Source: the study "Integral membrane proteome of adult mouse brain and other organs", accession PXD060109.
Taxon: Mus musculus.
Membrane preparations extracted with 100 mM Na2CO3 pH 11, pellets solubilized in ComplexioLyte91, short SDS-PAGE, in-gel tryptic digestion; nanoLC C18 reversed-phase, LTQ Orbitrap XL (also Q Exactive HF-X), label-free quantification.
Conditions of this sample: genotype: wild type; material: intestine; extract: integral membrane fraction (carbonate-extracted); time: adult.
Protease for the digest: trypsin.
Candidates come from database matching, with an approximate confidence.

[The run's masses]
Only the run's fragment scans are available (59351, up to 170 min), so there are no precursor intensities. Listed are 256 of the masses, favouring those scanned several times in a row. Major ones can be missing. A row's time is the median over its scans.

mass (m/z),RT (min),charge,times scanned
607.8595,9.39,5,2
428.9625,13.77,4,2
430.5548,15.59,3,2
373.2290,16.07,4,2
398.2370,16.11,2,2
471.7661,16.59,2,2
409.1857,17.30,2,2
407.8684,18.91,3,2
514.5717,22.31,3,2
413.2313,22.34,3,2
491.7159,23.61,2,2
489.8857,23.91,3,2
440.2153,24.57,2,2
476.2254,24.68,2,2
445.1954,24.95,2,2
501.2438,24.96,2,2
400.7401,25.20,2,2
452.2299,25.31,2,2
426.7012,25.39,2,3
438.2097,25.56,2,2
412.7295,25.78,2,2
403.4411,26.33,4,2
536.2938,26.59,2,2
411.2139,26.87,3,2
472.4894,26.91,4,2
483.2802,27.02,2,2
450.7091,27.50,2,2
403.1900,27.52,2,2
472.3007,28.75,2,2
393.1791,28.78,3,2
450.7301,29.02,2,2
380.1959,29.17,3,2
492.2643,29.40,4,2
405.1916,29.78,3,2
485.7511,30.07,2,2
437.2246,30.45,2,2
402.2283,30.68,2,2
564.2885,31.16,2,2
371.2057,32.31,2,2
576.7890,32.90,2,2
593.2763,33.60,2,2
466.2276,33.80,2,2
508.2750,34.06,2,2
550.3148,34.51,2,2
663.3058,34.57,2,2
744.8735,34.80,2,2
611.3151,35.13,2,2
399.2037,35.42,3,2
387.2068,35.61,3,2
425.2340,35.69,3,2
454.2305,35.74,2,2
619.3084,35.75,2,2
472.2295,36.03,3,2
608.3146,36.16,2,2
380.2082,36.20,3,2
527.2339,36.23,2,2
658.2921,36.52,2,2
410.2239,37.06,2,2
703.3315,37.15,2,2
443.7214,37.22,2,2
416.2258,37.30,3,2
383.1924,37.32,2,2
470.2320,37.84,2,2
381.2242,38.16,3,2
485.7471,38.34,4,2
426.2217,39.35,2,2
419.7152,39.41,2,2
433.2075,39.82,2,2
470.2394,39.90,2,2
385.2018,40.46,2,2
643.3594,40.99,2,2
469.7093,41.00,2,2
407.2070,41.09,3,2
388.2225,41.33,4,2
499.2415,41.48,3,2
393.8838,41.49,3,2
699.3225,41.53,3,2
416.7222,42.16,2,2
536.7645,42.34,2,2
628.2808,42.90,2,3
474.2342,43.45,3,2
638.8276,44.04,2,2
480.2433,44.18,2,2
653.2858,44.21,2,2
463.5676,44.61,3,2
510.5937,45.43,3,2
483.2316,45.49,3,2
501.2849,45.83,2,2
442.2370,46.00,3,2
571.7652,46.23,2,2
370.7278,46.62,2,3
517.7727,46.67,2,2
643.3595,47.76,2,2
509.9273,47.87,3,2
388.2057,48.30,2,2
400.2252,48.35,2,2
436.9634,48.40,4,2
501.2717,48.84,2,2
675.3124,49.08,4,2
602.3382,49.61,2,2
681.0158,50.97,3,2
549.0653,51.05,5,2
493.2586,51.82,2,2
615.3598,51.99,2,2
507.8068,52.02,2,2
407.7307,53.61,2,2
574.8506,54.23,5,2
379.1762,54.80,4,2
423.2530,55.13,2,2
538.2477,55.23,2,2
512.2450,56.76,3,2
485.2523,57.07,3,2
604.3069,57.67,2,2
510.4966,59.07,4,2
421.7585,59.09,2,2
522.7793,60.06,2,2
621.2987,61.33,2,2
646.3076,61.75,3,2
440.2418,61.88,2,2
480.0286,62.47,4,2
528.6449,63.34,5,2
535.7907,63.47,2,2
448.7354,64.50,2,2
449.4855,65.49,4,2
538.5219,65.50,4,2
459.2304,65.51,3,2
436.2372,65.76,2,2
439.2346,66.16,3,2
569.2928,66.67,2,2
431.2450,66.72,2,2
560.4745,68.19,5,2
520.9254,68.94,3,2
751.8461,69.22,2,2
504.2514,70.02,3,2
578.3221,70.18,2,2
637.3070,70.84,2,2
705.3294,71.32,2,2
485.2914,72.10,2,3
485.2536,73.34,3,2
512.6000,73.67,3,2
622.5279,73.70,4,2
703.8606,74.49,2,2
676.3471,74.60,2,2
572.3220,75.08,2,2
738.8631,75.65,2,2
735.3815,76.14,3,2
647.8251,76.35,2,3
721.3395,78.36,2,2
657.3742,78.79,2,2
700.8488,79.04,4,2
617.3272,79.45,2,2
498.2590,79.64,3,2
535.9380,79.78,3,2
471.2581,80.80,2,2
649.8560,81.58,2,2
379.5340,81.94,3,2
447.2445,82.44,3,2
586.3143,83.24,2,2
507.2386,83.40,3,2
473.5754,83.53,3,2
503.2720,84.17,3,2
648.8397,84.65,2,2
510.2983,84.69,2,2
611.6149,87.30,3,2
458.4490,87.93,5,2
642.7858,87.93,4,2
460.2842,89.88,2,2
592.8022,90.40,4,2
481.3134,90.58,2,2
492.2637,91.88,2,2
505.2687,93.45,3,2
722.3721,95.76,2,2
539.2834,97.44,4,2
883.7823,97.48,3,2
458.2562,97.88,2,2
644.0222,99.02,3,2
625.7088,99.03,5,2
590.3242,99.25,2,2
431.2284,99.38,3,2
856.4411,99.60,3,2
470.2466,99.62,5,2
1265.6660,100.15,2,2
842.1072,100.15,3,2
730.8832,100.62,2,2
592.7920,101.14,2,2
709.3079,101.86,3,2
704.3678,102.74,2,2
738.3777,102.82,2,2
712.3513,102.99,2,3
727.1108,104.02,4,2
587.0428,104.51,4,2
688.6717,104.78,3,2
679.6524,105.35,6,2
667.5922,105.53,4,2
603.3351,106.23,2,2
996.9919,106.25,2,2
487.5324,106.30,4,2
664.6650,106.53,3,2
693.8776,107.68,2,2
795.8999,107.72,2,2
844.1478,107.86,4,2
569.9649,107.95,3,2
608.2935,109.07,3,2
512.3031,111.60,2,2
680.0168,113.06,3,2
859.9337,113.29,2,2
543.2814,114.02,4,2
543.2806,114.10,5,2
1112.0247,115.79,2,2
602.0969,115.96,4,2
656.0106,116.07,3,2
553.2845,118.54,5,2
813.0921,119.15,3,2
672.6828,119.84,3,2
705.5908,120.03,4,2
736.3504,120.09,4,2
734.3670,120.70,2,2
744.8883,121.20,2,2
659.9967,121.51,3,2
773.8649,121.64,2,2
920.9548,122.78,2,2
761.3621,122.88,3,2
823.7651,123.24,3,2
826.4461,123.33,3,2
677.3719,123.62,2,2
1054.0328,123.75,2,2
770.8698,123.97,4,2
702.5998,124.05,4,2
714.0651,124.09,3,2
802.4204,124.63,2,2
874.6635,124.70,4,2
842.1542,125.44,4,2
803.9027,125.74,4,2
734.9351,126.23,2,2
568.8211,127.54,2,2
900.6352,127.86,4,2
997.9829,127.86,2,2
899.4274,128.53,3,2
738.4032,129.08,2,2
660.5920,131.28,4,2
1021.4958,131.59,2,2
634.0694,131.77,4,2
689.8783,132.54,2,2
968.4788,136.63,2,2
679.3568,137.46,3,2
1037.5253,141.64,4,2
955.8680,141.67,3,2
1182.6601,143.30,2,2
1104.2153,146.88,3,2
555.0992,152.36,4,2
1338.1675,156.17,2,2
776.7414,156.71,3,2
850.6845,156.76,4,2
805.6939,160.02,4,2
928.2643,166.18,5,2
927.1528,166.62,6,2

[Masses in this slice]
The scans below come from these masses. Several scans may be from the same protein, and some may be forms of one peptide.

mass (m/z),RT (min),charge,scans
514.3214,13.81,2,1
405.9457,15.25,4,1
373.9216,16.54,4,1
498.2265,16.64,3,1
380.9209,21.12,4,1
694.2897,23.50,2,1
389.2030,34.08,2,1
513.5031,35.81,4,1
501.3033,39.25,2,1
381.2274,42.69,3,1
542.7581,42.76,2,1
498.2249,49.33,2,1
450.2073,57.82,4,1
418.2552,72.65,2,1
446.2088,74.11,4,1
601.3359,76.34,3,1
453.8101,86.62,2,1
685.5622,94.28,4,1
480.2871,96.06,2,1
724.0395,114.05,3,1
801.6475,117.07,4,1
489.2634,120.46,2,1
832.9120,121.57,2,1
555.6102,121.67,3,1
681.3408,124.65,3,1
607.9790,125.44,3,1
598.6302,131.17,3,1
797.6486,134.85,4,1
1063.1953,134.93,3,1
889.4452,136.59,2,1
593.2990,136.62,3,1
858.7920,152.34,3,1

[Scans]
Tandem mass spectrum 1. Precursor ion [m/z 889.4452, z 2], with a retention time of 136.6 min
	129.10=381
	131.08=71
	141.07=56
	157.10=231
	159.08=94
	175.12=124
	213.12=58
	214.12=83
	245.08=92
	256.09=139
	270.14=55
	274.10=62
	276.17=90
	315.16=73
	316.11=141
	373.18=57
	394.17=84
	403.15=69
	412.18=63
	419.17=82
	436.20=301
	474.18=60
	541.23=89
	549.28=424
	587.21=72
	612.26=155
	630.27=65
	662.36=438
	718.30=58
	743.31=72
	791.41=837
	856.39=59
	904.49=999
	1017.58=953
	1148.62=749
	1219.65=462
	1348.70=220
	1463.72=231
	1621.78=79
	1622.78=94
Potential peptides:
  GVGTDEAMLIEILC(cam)TR (0.99)
Assignments: 129.10 = a2, 131.08 = int GT-CO, 141.07 = int GT-H2O, 157.10 = b2, 159.08 = int GT, 175.12 = y1, 214.12 = b3, 245.08 = int DE, 256.09 = int GTD-H2O, 274.10 = int GTD, 276.17 = y2, 315.16 = b4, 316.11 = int DEA, 403.15 = int GTDE, 412.18 = b5-H2O, 419.17 = y3-NH3, 436.20 = y3, 541.23 = b6-H2O, 549.28 = y4, 612.26 = b7-H2O, 630.27 = b7, 662.36 = y5, 743.31 = b8-H2O, 791.41 = y6, 856.39 = b9-H2O, 904.49 = y7, 1017.58 = y8, 1148.62 = y9, 1219.65 = y10, 1348.70 = y11, 1463.72 = y12, 1621.78 = y14, 1622.78 = y14 13C

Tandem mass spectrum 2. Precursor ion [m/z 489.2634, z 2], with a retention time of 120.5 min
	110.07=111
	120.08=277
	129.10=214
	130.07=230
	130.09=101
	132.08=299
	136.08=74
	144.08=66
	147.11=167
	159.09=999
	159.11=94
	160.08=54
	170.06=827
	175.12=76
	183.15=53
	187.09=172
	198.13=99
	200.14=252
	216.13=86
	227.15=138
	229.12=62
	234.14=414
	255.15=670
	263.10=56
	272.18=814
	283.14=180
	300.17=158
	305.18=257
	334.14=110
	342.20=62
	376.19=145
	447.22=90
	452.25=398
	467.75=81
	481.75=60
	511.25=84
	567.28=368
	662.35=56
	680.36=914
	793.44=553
Potential peptides: not identified

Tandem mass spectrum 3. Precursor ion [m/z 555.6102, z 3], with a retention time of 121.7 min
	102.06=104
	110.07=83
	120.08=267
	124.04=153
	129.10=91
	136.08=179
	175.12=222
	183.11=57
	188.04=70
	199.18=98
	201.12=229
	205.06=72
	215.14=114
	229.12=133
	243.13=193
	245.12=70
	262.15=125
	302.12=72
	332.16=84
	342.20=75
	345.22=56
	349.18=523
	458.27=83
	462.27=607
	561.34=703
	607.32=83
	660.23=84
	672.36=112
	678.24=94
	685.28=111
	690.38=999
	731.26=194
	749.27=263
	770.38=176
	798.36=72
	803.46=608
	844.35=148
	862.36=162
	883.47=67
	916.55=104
Potential peptides:
  GM(ox)GTDEAAIIEVLSSR (0.99)
Assignments: 102.06 = immonium E, 175.12 = y1, 183.11 = int LS-H2O, 201.12 = int LS, 205.06 = b2, 215.14 = int IE-CO, 229.12 = int EV, 243.13 = int IE, 245.12 = y2-NH3, 262.15 = y2, 332.16 = y3-NH3, 342.20 = int IEV, 349.18 = y3, 462.27 = y4, 561.34 = y5, 660.23 = b7-H2O, 672.36 = y6-H2O, 678.24 = b7, 685.28 = b8-CH4SO, 690.38 = y6, 731.26 = b8-H2O, 749.27 = b8, 803.46 = y7, 844.35 = b9-H2O, 862.36 = b9, 916.55 = y8

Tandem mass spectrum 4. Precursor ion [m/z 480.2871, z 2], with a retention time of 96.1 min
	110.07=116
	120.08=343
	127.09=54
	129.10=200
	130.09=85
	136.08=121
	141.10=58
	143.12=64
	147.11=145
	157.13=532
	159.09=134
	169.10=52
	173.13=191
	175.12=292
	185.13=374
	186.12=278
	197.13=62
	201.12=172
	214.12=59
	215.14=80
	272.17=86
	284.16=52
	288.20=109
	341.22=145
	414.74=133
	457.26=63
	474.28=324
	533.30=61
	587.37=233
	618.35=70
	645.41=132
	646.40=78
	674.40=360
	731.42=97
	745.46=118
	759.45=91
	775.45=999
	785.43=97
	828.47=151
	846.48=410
Potential peptides:
  LATSLWLR (0.99)
Assignments: 157.13 = a2, 159.09 = immonium W, 173.13 = int SL-CO, 175.12 = y1, 185.13 = b2, 201.12 = int SL, 288.20 = y2, 414.74 = y7-H2O++, 457.26 = y3-NH3, 474.28 = y3, 587.37 = y4, 674.40 = y5, 775.45 = y6, 828.47 = y7-H2O, 846.48 = y7

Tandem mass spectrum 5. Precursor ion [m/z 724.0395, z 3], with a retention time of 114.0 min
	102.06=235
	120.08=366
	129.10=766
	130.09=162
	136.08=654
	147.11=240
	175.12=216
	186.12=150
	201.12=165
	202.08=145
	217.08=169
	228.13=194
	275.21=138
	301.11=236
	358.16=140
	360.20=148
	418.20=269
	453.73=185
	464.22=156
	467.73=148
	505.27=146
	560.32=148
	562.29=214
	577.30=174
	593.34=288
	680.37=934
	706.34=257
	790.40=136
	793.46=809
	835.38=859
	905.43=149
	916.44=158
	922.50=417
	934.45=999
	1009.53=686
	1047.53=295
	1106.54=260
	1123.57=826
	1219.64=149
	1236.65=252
Potential peptides:
  YGKDLEEVLNSELSGNFKK (0.99)
Assignments: 102.06 = immonium E, 120.08 = immonium F, 129.10 = y1-H2O, 130.09 = y1-NH3, 136.08 = immonium Y, 147.11 = y1, 186.12 = int GK, 201.12 = int LS, 202.08 = int NS, 217.08 = int SE, 228.13 = int LN, 275.21 = y2, 358.16 = int DLE, 418.20 = b7++, 464.22 = b4, 467.73 = b8++, 505.27 = y9++, 562.29 = y10++, 577.30 = b5, 593.34 = y5, 680.37 = y6, 706.34 = b6, 793.46 = y7, 835.38 = b7, 916.44 = b8-H2O, 922.50 = y8, 934.45 = b8, 1009.53 = y9, 1047.53 = b9, 1106.54 = y10-NH3, 1123.57 = y10, 1219.64 = y11-NH3, 1236.65 = y11

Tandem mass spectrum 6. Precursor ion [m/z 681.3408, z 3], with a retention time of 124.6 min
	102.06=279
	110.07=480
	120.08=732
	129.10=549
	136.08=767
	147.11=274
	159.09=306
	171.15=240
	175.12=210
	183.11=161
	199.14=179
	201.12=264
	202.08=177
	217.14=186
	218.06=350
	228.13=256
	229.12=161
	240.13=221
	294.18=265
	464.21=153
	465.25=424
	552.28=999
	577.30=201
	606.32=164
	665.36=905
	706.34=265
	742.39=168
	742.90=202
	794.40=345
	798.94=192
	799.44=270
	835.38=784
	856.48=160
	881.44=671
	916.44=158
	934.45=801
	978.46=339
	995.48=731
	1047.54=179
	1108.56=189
Compared with scan 5, this peptide measures about 128.10 Da lighter. Recurring here: scan 5's b4, b5, b6, b7, b8, b9 and y1. Moved by the same mass: scan 5's y5 to 465.25 (y4 here), y6 to 552.28 (y5 here), y7 to 665.36 (y6 here), y8 to 794.40 (y7 here), y9 to 881.44 (y8 here).
Potential peptides:
  YGKDLEEVLNSELSGNFK (0.99)
Assignments: 102.06 = immonium E, 120.08 = immonium F, 129.10 = y1-H2O, 136.08 = immonium Y, 147.11 = y1, 183.11 = int LS-H2O, 201.12 = int LS, 202.08 = int NS, 228.13 = int LN, 229.12 = int DL, 294.18 = y2, 464.21 = b4, 465.25 = y4, 552.28 = y5, 577.30 = b5, 665.36 = y6, 706.34 = b6, 794.40 = y7, 835.38 = b7, 881.44 = y8, 916.44 = b8-H2O, 934.45 = b8, 978.46 = y9-NH3, 995.48 = y9, 1047.54 = b9, 1108.56 = y10

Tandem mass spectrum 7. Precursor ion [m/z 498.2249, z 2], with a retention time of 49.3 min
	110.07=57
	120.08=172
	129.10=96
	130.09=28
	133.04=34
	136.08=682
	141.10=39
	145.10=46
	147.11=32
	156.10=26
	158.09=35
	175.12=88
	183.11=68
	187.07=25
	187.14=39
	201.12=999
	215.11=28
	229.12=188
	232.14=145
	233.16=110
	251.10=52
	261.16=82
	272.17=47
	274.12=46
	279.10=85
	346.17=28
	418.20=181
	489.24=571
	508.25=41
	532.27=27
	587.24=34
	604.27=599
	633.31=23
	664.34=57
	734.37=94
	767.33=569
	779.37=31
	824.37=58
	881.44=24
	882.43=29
Potential peptides:
  DLYDAGEGR (0.99)
Assignments: 136.08 = immonium Y, 158.09 = y1-NH3, 175.12 = y1, 187.07 = int DA, 201.12 = a2, 215.11 = y2-NH3, 229.12 = b2, 232.14 = y2, 251.10 = int YD-CO, 279.10 = int YD, 418.20 = y4, 489.24 = y5, 587.24 = y6-NH3, 604.27 = y6, 767.33 = y7

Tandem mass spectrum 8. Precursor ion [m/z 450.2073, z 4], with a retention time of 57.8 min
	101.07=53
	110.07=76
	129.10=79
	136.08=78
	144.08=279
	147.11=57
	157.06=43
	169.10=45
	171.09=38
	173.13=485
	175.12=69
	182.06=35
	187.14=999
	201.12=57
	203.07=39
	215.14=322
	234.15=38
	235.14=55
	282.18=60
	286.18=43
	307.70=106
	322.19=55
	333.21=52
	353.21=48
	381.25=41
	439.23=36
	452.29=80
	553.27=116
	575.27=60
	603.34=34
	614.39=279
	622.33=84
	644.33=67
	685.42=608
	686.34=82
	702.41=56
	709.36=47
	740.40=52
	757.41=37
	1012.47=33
Potential peptides:
  SLSDM(ox)VHSDTSGDFRK (0.90)
Assignments: 110.07 = immonium H, 129.10 = y1-H2O, 147.11 = y1, 173.13 = a2, 201.12 = b2, 575.27 = y10++, 622.33 = y5, 709.36 = y6, 1012.47 = y9
Probably co-isolated: TIAPALVSK [z=2] - 215.14 = b2, 234.15 = y2, 286.18 = b3, 333.21 = y3, 614.39 = y6, 685.42 = y7

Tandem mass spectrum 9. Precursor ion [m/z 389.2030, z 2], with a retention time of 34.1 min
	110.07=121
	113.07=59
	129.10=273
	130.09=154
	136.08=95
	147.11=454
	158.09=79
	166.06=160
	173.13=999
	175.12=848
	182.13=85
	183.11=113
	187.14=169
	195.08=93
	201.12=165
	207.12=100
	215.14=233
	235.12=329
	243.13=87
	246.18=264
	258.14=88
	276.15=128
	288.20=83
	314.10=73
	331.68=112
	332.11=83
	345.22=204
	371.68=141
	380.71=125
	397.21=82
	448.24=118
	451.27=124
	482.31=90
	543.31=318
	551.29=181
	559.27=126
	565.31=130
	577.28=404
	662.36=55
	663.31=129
Potential peptides:
  SLESDVK (0.95)
Assignments: 129.10 = y1-H2O, 130.09 = y1-NH3, 147.11 = y1, 173.13 = a2, 183.11 = b2-H2O, 201.12 = b2, 246.18 = y2, 314.10 = int ESD-H2O, 332.11 = int ESD, 448.24 = y4, 559.27 = y5-H2O, 577.28 = y5

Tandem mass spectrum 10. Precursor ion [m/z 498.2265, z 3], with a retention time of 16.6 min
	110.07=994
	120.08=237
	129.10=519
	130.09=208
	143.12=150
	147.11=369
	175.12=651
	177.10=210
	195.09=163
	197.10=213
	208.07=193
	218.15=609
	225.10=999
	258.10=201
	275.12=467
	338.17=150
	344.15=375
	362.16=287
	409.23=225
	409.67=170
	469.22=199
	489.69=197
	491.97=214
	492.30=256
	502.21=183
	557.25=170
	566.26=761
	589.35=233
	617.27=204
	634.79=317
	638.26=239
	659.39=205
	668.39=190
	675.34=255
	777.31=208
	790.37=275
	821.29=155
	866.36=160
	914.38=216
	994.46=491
Potential peptides:
  SHHHGFDADRDAK (0.99)
Assignments: 110.07 = immonium H, 120.08 = immonium F, 129.10 = y1-H2O, 130.09 = y1-NH3, 147.11 = y1, 195.09 = int HG, 197.10 = a2, 218.15 = y2, 225.10 = b2, 275.12 = int HH, 338.17 = y6++, 344.15 = b3-H2O, 362.16 = b3, 409.67 = b7++, 469.22 = y8++, 557.25 = y10-H2O++, 566.26 = y10++, 634.79 = y11++, 638.26 = b11++, 675.34 = y6, 790.37 = y7, 994.46 = y9

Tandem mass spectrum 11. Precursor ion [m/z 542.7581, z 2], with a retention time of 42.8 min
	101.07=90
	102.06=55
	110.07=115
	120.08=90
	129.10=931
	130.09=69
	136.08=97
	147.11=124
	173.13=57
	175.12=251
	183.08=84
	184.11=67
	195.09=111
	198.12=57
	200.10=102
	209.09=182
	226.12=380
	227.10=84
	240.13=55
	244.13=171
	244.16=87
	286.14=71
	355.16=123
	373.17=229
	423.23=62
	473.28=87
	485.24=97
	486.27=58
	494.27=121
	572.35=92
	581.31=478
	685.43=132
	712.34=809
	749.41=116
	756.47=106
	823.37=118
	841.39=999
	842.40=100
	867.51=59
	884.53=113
Potential peptides:
  DKEMSATFR (0.99)
Assignments: 102.06 = immonium E, 120.08 = immonium F, 175.12 = y1, 226.12 = b2-H2O, 227.10 = b2-NH3, 244.13 = b2, 355.16 = b3-H2O, 373.17 = b3, 423.23 = y3, 485.24 = y8++, 494.27 = y4, 581.31 = y5, 712.34 = y6, 823.37 = y7-H2O, 841.39 = y7

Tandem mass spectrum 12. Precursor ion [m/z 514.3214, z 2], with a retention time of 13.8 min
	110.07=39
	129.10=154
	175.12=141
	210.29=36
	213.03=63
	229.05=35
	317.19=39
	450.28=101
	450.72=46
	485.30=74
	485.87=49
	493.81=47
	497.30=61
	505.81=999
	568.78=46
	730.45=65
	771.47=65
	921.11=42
Potential peptides: unidentified

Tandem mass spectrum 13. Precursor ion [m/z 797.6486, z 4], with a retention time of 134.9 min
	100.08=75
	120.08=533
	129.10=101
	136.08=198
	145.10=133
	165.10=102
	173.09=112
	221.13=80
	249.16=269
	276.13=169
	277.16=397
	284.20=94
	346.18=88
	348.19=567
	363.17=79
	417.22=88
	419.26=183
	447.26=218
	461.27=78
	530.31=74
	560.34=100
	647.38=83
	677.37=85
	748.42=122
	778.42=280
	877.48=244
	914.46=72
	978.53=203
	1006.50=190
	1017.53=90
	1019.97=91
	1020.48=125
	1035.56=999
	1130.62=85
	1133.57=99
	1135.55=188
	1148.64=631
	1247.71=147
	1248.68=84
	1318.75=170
Potential peptides:
  ATFQAYQILIGKDMEETIEEETSGDLKK (0.90)
Assignments: 120.08 = immonium F, 129.10 = y1-H2O, 136.08 = immonium Y, 145.10 = a2, 173.09 = b2, 284.20 = int LIG, 363.17 = int QAY, 560.34 = y5, 647.38 = y6, 748.42 = y7, 877.48 = y8, 1006.50 = y9, 1019.97 = y18++, 1020.48 = y18++ 13C, 1135.55 = y10

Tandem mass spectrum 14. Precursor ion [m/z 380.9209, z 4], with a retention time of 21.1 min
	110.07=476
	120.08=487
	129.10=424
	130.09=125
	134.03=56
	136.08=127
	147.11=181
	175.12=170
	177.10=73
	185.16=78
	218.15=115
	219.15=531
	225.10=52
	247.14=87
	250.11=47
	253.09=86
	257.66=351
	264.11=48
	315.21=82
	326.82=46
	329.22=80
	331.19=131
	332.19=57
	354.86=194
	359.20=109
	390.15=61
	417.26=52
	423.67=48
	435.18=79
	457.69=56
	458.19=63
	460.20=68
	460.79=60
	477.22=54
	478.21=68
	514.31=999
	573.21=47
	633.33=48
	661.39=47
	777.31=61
Potential peptides:
  S(fo)HHHGFDADRDAK (0.45)
  (fo)-SHHHGFDADRDAK (0.35)
  none of these (0.20)
Assignments under the best match: 110.07 = immonium H, 120.08 = immonium F, 129.10 = y1-H2O, 130.09 = y1-NH3, 147.11 = y1, 218.15 = y2, 225.10 = a2, 253.09 = b2, 264.11 = b4++, 390.15 = b3, 423.67 = b7++, 435.18 = b11+++

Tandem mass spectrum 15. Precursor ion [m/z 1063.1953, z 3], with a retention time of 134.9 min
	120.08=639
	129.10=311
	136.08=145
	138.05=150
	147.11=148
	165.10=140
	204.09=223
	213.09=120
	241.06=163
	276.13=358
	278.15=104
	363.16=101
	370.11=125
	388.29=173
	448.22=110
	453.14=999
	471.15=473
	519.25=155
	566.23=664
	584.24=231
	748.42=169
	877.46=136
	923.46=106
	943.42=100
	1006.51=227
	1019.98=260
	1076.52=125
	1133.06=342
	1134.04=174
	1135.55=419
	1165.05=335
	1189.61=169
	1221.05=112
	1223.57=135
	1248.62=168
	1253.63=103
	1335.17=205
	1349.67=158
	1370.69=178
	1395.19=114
Same neutral mass as scan 13, in a different charge state and at about the same time. Shared peaks include that scan's y7, y8, y9, y10 and y18++.
Potential peptides:
  ATFQAYQILIGKDMEETIEEETSGDLKK (0.99)
Assignments: 120.08 = immonium F, 129.10 = y1-H2O, 136.08 = immonium Y, 147.11 = y1, 276.13 = int FQ, 363.16 = int QAY, 388.29 = y3, 448.22 = b4, 519.25 = b5, 748.42 = y7, 877.46 = y8, 923.46 = b8, 1006.51 = y9, 1019.98 = y18++, 1076.52 = y19++, 1133.06 = y20++, 1135.55 = y10, 1189.61 = y21++, 1248.62 = y11, 1253.63 = y22++, 1335.17 = y23++, 1349.67 = y12, 1370.69 = y24++

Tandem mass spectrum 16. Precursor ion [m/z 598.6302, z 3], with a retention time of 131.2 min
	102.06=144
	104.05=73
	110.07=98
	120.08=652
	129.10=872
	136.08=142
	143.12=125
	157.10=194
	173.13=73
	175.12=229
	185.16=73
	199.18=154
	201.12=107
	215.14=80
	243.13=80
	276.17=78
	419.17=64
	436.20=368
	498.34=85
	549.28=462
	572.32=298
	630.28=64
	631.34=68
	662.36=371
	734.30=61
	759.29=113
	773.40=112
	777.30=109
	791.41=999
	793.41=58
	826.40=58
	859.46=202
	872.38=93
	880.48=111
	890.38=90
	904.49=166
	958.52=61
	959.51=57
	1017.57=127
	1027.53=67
Compared with scan 1, this peptide measures about 15.99 Da heavier. Recurring here: that scan's y1, y2, y3, y4, y5, y6, y7 and y8.
Potential peptides:
  GVGTDEAM(ox)LIEILC(cam)TR (0.99)
Assignments: 102.06 = immonium E, 104.05 = immonium M, 129.10 = a2, 157.10 = b2, 175.12 = y1, 215.14 = int IE-CO, 243.13 = int IE, 276.17 = y2, 419.17 = y3-NH3, 436.20 = y3, 549.28 = y4, 630.28 = b7, 662.36 = y5, 759.29 = b8-H2O, 777.30 = b8, 791.41 = y6, 826.40 = b9-CH4SO, 872.38 = b9-H2O, 904.49 = y7, 1017.57 = y8

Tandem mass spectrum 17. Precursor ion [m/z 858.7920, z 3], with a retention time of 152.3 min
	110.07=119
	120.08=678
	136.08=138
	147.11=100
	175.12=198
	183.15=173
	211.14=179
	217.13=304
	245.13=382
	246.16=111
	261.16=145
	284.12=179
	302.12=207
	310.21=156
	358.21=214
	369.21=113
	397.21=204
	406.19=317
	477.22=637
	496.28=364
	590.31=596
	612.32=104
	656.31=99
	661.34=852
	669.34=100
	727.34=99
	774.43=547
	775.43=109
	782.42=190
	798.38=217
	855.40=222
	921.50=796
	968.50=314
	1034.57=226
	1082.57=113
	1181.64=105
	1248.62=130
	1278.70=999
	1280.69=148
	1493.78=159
Potential peptides:
  ADPLVC(cam)AAGLLGSAPFLFLALAC(cam)AR (0.99)
Assignments: 120.08 = immonium F, 175.12 = y1, 183.15 = int PL-CO, 211.14 = int PL, 217.13 = int PF-CO, 245.13 = int PF, 246.16 = y2, 261.16 = int FL, 284.12 = b3, 310.21 = int PLV, 358.21 = int PFL, 369.21 = a4, 397.21 = b4, 406.19 = y3, 477.22 = y4, 496.28 = b5, 590.31 = y5, 612.32 = int PLVC(cam)AA, 656.31 = b6, 661.34 = y6, 727.34 = b7, 774.43 = y7, 798.38 = b8, 855.40 = b9, 921.50 = y8, 968.50 = b10, 1034.57 = y9, 1181.64 = y10, 1278.70 = y11, 1493.78 = y14

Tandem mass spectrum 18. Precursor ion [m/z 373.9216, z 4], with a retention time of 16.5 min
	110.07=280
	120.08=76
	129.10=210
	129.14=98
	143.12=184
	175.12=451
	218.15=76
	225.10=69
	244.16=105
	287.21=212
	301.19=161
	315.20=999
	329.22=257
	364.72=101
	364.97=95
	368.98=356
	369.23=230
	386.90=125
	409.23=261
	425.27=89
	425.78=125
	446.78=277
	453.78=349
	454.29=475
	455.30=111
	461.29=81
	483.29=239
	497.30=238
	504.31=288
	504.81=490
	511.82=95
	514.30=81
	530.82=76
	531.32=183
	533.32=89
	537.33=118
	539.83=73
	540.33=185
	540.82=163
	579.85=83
Potential peptides:
  SHHHGFDADRDAK (0.60)
  none of these (0.40)
Assignments: 110.07 = immonium H, 120.08 = immonium F, 129.10 = y1-H2O, 218.15 = y2, 225.10 = b2

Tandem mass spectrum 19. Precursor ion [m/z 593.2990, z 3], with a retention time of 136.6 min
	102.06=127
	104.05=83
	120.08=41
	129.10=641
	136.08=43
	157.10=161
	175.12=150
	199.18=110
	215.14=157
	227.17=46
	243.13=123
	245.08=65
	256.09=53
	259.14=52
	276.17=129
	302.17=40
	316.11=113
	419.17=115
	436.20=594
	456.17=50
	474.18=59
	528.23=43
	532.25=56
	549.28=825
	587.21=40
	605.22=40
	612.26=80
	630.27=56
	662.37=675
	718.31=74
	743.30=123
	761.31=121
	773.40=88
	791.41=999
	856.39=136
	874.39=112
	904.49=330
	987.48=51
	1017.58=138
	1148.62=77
The same neutral mass as scan 1, in a different charge state and at about the same time. Shared peaks include scan 1's y2, y3, y4, y5, y6, y7, y8 and y9.
Potential peptides:
  GVGTDEAMLIEILC(cam)TR (0.99)
Assignments: 102.06 = immonium E, 104.05 = immonium M, 129.10 = a2, 157.10 = b2, 175.12 = y1, 199.18 = int LI-CO, 215.14 = int IE-CO, 227.17 = int LI, 243.13 = int IE, 245.08 = int DE, 259.14 = y2-NH3, 276.17 = y2, 316.11 = int DEA, 419.17 = y3-NH3, 436.20 = y3, 532.25 = y4-NH3, 549.28 = y4, 612.26 = b7-H2O, 630.27 = b7, 662.37 = y5, 743.30 = b8-H2O, 761.31 = b8, 773.40 = y6-H2O, 791.41 = y6, 856.39 = b9-H2O, 874.39 = b9, 904.49 = y7, 987.48 = b10, 1017.58 = y8, 1148.62 = y9

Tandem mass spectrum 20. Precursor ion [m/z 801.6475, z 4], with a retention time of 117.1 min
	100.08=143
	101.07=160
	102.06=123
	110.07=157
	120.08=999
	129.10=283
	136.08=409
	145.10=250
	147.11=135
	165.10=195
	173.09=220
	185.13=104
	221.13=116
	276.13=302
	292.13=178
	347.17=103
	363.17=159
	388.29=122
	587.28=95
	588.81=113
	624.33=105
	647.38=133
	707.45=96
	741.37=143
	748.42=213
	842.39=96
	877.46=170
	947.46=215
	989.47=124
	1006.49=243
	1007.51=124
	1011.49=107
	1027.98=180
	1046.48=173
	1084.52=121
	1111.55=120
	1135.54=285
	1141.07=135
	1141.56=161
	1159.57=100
Relative to scan 13, this peptide measures about 16.00 Da heavier. Shared peaks include scan 13's b2, y6, y7, y8, y9 and y10. Moved by the same mass, divided by the ion's charge: that scan's y18++ to 1027.98.
Potential peptides:
  ATFQAYQILIGKDM(ox)EETIEEETSGDLKK (0.90)
Assignments: 101.07 = immonium Q, 102.06 = immonium E, 120.08 = immonium F, 129.10 = y1-H2O, 136.08 = immonium Y, 145.10 = a2, 147.11 = y1, 173.09 = b2, 276.13 = int FQ, 292.13 = int YQ, 347.17 = int FQA, 363.17 = int QAY, 388.29 = y3, 647.38 = y6, 748.42 = y7, 877.46 = y8, 989.47 = y9-NH3, 1006.49 = y9, 1027.98 = y18++, 1084.52 = y19++, 1135.54 = y10, 1141.07 = y20++

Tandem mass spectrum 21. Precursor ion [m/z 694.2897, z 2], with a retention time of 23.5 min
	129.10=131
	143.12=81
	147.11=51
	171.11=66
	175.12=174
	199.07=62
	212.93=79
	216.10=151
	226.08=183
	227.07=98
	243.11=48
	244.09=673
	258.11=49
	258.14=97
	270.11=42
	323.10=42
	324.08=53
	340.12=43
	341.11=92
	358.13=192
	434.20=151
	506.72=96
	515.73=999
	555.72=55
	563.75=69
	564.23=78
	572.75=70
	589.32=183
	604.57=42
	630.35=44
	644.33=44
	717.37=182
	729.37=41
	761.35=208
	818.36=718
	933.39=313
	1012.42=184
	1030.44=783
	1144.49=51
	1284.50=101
Potential peptides:
  NENPN(deam)GPTEGSDR (0.99)
Assignments: 175.12 = y1, 216.10 = a2, 226.08 = b2-H2O, 227.07 = b2-NH3, 244.09 = b2, 270.11 = int PN(deam)G, 340.12 = b3-H2O, 341.11 = b3-NH3, 358.13 = b3, 434.20 = y4, 506.72 = y10-H2O++, 515.73 = y10++, 563.75 = y11-H2O++, 564.23 = y11-NH3++, 572.75 = y11++, 761.35 = y7, 818.36 = y8, 933.39 = y9, 1012.42 = y10-H2O, 1030.44 = y10, 1144.49 = y11

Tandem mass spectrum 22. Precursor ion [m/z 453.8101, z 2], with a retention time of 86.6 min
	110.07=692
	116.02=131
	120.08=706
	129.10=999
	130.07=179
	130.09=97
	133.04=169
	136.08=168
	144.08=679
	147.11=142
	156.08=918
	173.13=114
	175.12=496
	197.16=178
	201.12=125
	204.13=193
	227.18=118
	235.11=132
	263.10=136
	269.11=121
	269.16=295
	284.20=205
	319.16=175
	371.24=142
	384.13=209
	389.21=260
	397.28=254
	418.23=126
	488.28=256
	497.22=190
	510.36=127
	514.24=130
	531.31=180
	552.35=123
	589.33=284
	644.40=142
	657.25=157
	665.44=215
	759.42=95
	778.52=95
Potential peptides:
  KLLVALLH (0.99)
Assignments: 110.07 = immonium H, 156.08 = y1, 269.16 = y2, 284.20 = int LVA, 397.28 = int LLVA, 552.35 = y5, 665.44 = y6, 778.52 = y7
Probably co-isolated: HMDLC(cam)LTVVDR [z=3] - 175.12 = y1, 269.11 = b2, 384.13 = b3, 389.21 = y3, 488.28 = y4, 497.22 = b4, 589.33 = y5, 657.25 = b5

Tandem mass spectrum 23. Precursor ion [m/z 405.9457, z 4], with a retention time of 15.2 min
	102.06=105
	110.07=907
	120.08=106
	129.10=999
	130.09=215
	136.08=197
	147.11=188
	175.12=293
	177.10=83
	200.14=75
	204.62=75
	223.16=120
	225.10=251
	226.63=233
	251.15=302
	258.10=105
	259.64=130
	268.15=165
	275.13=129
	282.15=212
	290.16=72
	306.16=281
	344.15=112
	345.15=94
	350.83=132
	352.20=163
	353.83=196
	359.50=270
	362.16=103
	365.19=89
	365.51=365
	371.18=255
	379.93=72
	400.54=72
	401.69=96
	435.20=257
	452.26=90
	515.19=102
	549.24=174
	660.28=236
Against scan 10, this peptide measures about 128.10 Da heavier. Shared peaks include scan 10's b2, b3 and y1.
Potential peptides:
  SHHHGFDADRDAKK (0.60)
  none of these (0.40)
Assignments: 110.07 = immonium H, 120.08 = immonium F, 129.10 = y1-H2O, 130.09 = y1-NH3, 147.11 = y1, 225.10 = b2, 344.15 = b3-H2O, 362.16 = b3, 401.69 = prec-NH3++++

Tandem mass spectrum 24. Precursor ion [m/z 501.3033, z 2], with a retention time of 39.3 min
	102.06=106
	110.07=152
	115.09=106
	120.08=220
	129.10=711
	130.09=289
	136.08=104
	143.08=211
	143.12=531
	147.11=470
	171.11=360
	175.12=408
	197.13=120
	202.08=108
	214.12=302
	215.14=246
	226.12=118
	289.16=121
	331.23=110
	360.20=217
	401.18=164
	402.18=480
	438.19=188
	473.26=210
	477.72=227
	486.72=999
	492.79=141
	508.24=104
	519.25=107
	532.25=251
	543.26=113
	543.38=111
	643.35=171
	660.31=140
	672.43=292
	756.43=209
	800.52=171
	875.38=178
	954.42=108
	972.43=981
Potential peptides:
  SNKEIVAIK (0.99)
Assignments: 102.06 = immonium E, 129.10 = y1-H2O, 130.09 = y1-NH3, 147.11 = y1, 202.08 = b2, 331.23 = y3, 492.79 = prec-NH3++, 543.38 = y5, 672.43 = y6, 800.52 = y7

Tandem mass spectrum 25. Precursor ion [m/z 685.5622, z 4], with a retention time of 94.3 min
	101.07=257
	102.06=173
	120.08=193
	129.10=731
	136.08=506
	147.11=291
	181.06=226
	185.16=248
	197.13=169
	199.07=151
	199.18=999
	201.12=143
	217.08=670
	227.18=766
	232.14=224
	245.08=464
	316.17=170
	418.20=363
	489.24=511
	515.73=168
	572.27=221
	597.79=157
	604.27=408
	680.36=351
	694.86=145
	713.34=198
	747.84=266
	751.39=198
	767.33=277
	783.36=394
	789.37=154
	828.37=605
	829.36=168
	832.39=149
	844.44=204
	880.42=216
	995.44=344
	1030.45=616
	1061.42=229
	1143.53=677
Relative to scan 7, the neutral mass is about 1743.78 Da heavier. The peaks in common include scan 7's y2, y4, y5, y6 and y7.
Potential peptides:
  DEEDTVDKELAGQDAKDLYDAGEGR (0.99)
Assignments: 101.07 = immonium Q, 102.06 = immonium E, 136.08 = immonium Y, 217.08 = a2, 232.14 = y2, 245.08 = b2, 418.20 = y4, 489.24 = y5, 597.79 = y11++, 604.27 = y6, 747.84 = y14++, 767.33 = y7, 783.36 = y15++, 789.37 = y22+++, 832.39 = y23+++, 880.42 = y8, 995.44 = y9, 1061.42 = b9

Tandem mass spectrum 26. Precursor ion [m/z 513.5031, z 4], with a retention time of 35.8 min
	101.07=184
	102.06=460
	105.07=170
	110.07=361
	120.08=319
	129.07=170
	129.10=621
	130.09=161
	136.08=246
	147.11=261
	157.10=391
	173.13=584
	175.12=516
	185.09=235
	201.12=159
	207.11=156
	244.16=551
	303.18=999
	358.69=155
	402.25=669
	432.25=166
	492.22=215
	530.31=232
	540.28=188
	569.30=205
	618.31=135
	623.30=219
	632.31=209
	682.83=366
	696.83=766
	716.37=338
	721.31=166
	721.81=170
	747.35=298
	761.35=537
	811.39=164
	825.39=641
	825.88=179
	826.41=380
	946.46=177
Potential peptides:
  RQTEGTYRPSSEEQVGAR (0.90)
Assignments: 101.07 = immonium Q, 102.06 = immonium E, 136.08 = immonium Y, 175.12 = y1, 303.18 = y3, 402.25 = y4, 530.31 = y5, 623.30 = b11-H2O++, 632.31 = b11++, 696.83 = b12++, 761.35 = b13++

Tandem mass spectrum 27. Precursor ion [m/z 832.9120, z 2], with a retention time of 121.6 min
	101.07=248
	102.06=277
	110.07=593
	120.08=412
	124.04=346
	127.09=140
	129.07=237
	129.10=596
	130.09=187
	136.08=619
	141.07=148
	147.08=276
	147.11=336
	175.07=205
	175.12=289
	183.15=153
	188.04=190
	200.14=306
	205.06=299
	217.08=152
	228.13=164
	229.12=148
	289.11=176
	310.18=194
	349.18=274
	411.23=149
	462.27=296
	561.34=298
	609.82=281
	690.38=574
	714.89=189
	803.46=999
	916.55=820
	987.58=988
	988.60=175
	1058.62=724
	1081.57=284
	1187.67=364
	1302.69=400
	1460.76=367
Same neutral mass as scan 3, in a different charge state and at about the same time. Recurring here: that scan's b2, y1, y3, y4, y5, y6, y7 and y8.
Potential peptides:
  GM(ox)GTDEAAIIEVLSSR (0.99)
Assignments: 102.06 = immonium E, 141.07 = b2-CH4SO, 147.08 = int SS-CO, 175.07 = int SS, 175.12 = y1, 205.06 = b2, 217.08 = int TD, 229.12 = int EV, 349.18 = y3, 462.27 = y4, 561.34 = y5, 690.38 = y6, 803.46 = y7, 916.55 = y8, 987.58 = y9, 1058.62 = y10, 1187.67 = y11, 1302.69 = y12, 1460.76 = y14

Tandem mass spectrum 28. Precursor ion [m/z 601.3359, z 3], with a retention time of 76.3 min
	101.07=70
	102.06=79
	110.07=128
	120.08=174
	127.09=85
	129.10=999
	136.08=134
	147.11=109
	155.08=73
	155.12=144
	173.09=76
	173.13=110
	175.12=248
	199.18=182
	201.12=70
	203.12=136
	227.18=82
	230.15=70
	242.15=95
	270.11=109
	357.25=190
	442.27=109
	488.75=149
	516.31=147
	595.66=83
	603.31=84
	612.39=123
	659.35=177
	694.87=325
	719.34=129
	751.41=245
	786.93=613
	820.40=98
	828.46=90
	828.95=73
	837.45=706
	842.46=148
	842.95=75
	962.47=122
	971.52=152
Potential peptides:
  KTALALLDRPNEYAAR (0.99)
Assignments: 102.06 = immonium E, 136.08 = immonium Y, 155.08 = int TA-H2O, 173.09 = int TA, 175.12 = y1, 199.18 = int LL-CO, 227.18 = int LL, 230.15 = b2, 488.75 = y8++, 595.66 = prec-NH3+++, 659.35 = y11++, 694.87 = y12++, 751.41 = y13++, 786.93 = y14++, 820.40 = y7, 837.45 = y15++

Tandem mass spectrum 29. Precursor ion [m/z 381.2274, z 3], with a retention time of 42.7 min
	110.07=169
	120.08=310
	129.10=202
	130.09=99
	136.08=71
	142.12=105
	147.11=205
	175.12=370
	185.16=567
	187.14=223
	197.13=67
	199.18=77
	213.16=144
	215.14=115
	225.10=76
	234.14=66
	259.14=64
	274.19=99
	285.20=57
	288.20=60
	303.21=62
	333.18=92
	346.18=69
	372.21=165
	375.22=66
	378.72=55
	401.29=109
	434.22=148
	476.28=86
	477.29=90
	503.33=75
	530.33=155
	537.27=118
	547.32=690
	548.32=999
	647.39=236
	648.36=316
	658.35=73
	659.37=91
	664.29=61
Potential peptides:
  RKTPEELLR (0.90)
Assignments: 175.12 = y1, 285.20 = b2, 288.20 = y2, 375.22 = prec-H2O+++, 378.72 = y6++, 401.29 = y3, 530.33 = y4, 659.37 = y5

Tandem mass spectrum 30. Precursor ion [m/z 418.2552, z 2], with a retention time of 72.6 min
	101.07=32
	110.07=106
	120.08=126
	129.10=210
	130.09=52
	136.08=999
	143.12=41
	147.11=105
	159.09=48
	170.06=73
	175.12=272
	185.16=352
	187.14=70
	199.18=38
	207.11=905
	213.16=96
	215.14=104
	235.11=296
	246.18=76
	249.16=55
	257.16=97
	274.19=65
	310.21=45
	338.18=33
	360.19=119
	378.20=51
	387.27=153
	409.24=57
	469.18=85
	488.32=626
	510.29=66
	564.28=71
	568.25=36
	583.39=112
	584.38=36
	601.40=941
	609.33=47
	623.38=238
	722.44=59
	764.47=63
Potential peptides:
  AYLTIVR (0.99)
Assignments: 136.08 = immonium Y, 175.12 = y1, 185.16 = int IV-CO, 187.14 = int LT-CO, 207.11 = a2, 213.16 = int IV, 215.14 = int LT, 235.11 = b2, 257.16 = y2-NH3, 274.19 = y2, 360.19 = int YLT-H2O, 378.20 = int YLT, 387.27 = y3, 488.32 = y4, 583.39 = y5-H2O, 601.40 = y5, 764.47 = y6

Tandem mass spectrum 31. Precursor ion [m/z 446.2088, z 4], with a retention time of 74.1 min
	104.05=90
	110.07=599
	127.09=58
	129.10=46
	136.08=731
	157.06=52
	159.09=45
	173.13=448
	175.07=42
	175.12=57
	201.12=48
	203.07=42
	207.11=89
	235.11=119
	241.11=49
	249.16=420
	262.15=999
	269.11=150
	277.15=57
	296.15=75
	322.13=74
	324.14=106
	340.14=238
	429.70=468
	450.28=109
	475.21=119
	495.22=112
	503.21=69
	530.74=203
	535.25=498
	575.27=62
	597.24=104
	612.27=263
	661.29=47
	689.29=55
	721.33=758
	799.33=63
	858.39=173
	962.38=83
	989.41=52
Potential peptides:
  SLSDMVHSDTSGDFRK (0.60)
  none of these (0.40)
Assignments: 104.05 = immonium M, 110.07 = immonium H, 129.10 = y1-H2O, 173.13 = a2, 201.12 = b2, 450.28 = y3, 575.27 = y10++

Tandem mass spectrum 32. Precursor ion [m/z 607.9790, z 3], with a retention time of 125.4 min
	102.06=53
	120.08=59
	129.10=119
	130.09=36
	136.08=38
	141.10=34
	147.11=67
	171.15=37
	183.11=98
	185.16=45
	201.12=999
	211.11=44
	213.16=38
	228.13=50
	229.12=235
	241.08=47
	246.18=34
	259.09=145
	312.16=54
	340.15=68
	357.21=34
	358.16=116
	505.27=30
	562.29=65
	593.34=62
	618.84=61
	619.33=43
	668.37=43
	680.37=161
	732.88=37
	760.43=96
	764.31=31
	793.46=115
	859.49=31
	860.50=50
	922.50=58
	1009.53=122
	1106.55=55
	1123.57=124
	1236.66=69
Relative to scan 5, this peptide measures about 348.18 Da lighter. The peaks in common include that scan's y6, y7, y8, y9, y9++, y10, y10++ and y11. Moved by the same mass: scan 5's b5 to 229.12 (b2 here), b6 to 358.16 (b3 here).
Potential peptides:
  DLEEVLNSELSGNFKK (0.99)
Assignments: 102.06 = immonium E, 120.08 = immonium F, 129.10 = y1-H2O, 130.09 = y1-NH3, 147.11 = y1, 185.16 = int VL-CO, 201.12 = a2, 211.11 = b2-H2O, 213.16 = int VL, 228.13 = int LN, 229.12 = b2, 241.08 = int EE-H2O, 259.09 = int EE, 340.15 = b3-H2O, 358.16 = b3, 505.27 = y9++, 562.29 = y10++, 593.34 = y5, 618.84 = y11++, 668.37 = y12++, 680.37 = y6, 732.88 = y13++, 793.46 = y7, 922.50 = y8, 1009.53 = y9, 1106.55 = y10-NH3, 1123.57 = y10, 1236.66 = y11

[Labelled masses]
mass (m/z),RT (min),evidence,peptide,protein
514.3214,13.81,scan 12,unknown,-
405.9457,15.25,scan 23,SHHHGFDADRDAKK (uncertain),"Anxa13, if the peptide is right"
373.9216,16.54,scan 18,SHHHGFDADRDAK (uncertain),"Anxa13, if the peptide is right"
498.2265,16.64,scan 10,SHHHGFDADRDAK,Anxa13
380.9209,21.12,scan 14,S(fo)HHHGFDADRDAK (site uncertain),Anxa13
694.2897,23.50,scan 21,NENPN(deam)GPTEGSDR,Lpar1
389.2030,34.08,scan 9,SLESDVK,Anxa13
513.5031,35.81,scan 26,RQTEGTYRPSSEEQVGAR,Crb3
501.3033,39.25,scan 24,SNKEIVAIK,Anxa13
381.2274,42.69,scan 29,RKTPEELLR,Chmp2a
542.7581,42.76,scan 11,DKEMSATFR,Lpar1
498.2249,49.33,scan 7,DLYDAGEGR,Anxa13
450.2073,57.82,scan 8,SLSDM(ox)VHSDTSGDFRK,Anxa13
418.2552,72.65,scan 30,AYLTIVR,Anxa13
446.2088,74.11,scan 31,SLSDMVHSDTSGDFRK (uncertain),"Anxa13, if the peptide is right"
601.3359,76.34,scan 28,KTALALLDRPNEYAAR,Anxa13
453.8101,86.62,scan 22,KLLVALLH,Anxa13
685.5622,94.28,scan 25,DEEDTVDKELAGQDAKDLYDAGEGR,Anxa13
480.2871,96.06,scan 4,LATSLWLR,Retreg2
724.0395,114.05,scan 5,YGKDLEEVLNSELSGNFKK,Anxa13
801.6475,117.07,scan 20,ATFQAYQILIGKDM(ox)EETIEEETSGDLKK,Anxa13
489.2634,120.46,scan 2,unknown,-
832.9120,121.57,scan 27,GM(ox)GTDEAAIIEVLSSR,Anxa13
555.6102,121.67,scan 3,GM(ox)GTDEAAIIEVLSSR,Anxa13
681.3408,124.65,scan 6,YGKDLEEVLNSELSGNFK,Anxa13
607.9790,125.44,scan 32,DLEEVLNSELSGNFKK,Anxa13
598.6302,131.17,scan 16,GVGTDEAM(ox)LIEILC(cam)TR,Anxa13
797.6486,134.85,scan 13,ATFQAYQILIGKDMEETIEEETSGDLKK,Anxa13
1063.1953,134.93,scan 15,ATFQAYQILIGKDMEETIEEETSGDLKK,Anxa13
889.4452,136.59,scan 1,GVGTDEAMLIEILC(cam)TR,Anxa13
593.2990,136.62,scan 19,GVGTDEAMLIEILC(cam)TR,Anxa13
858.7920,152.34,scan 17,ADPLVC(cam)AAGLLGSAPFLFLALAC(cam)AR,Spns1

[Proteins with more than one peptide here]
- Scans 1, 3, 5, 6, 7, 8, 9, 10, 13, 14, 15, 16, 19, 20, 22, 24, 25, 27, 28, 30 and 32: 15 peptides of Annexin A13 (Anxa13, Q99JG3). These scans cover residues 10-22, 30-45, 61-94, 102-126, 136-142, 162-186, 208-242 and 295-317 of its 317 residues. Scans 18, 23 and 31 may belong here too.
- Scans 11 and 21: 2 peptides of Lysophosphatidic acid receptor 1 (Lpar1, P61793). These scans cover residues 315-323 and 331-343 of its 364 residues.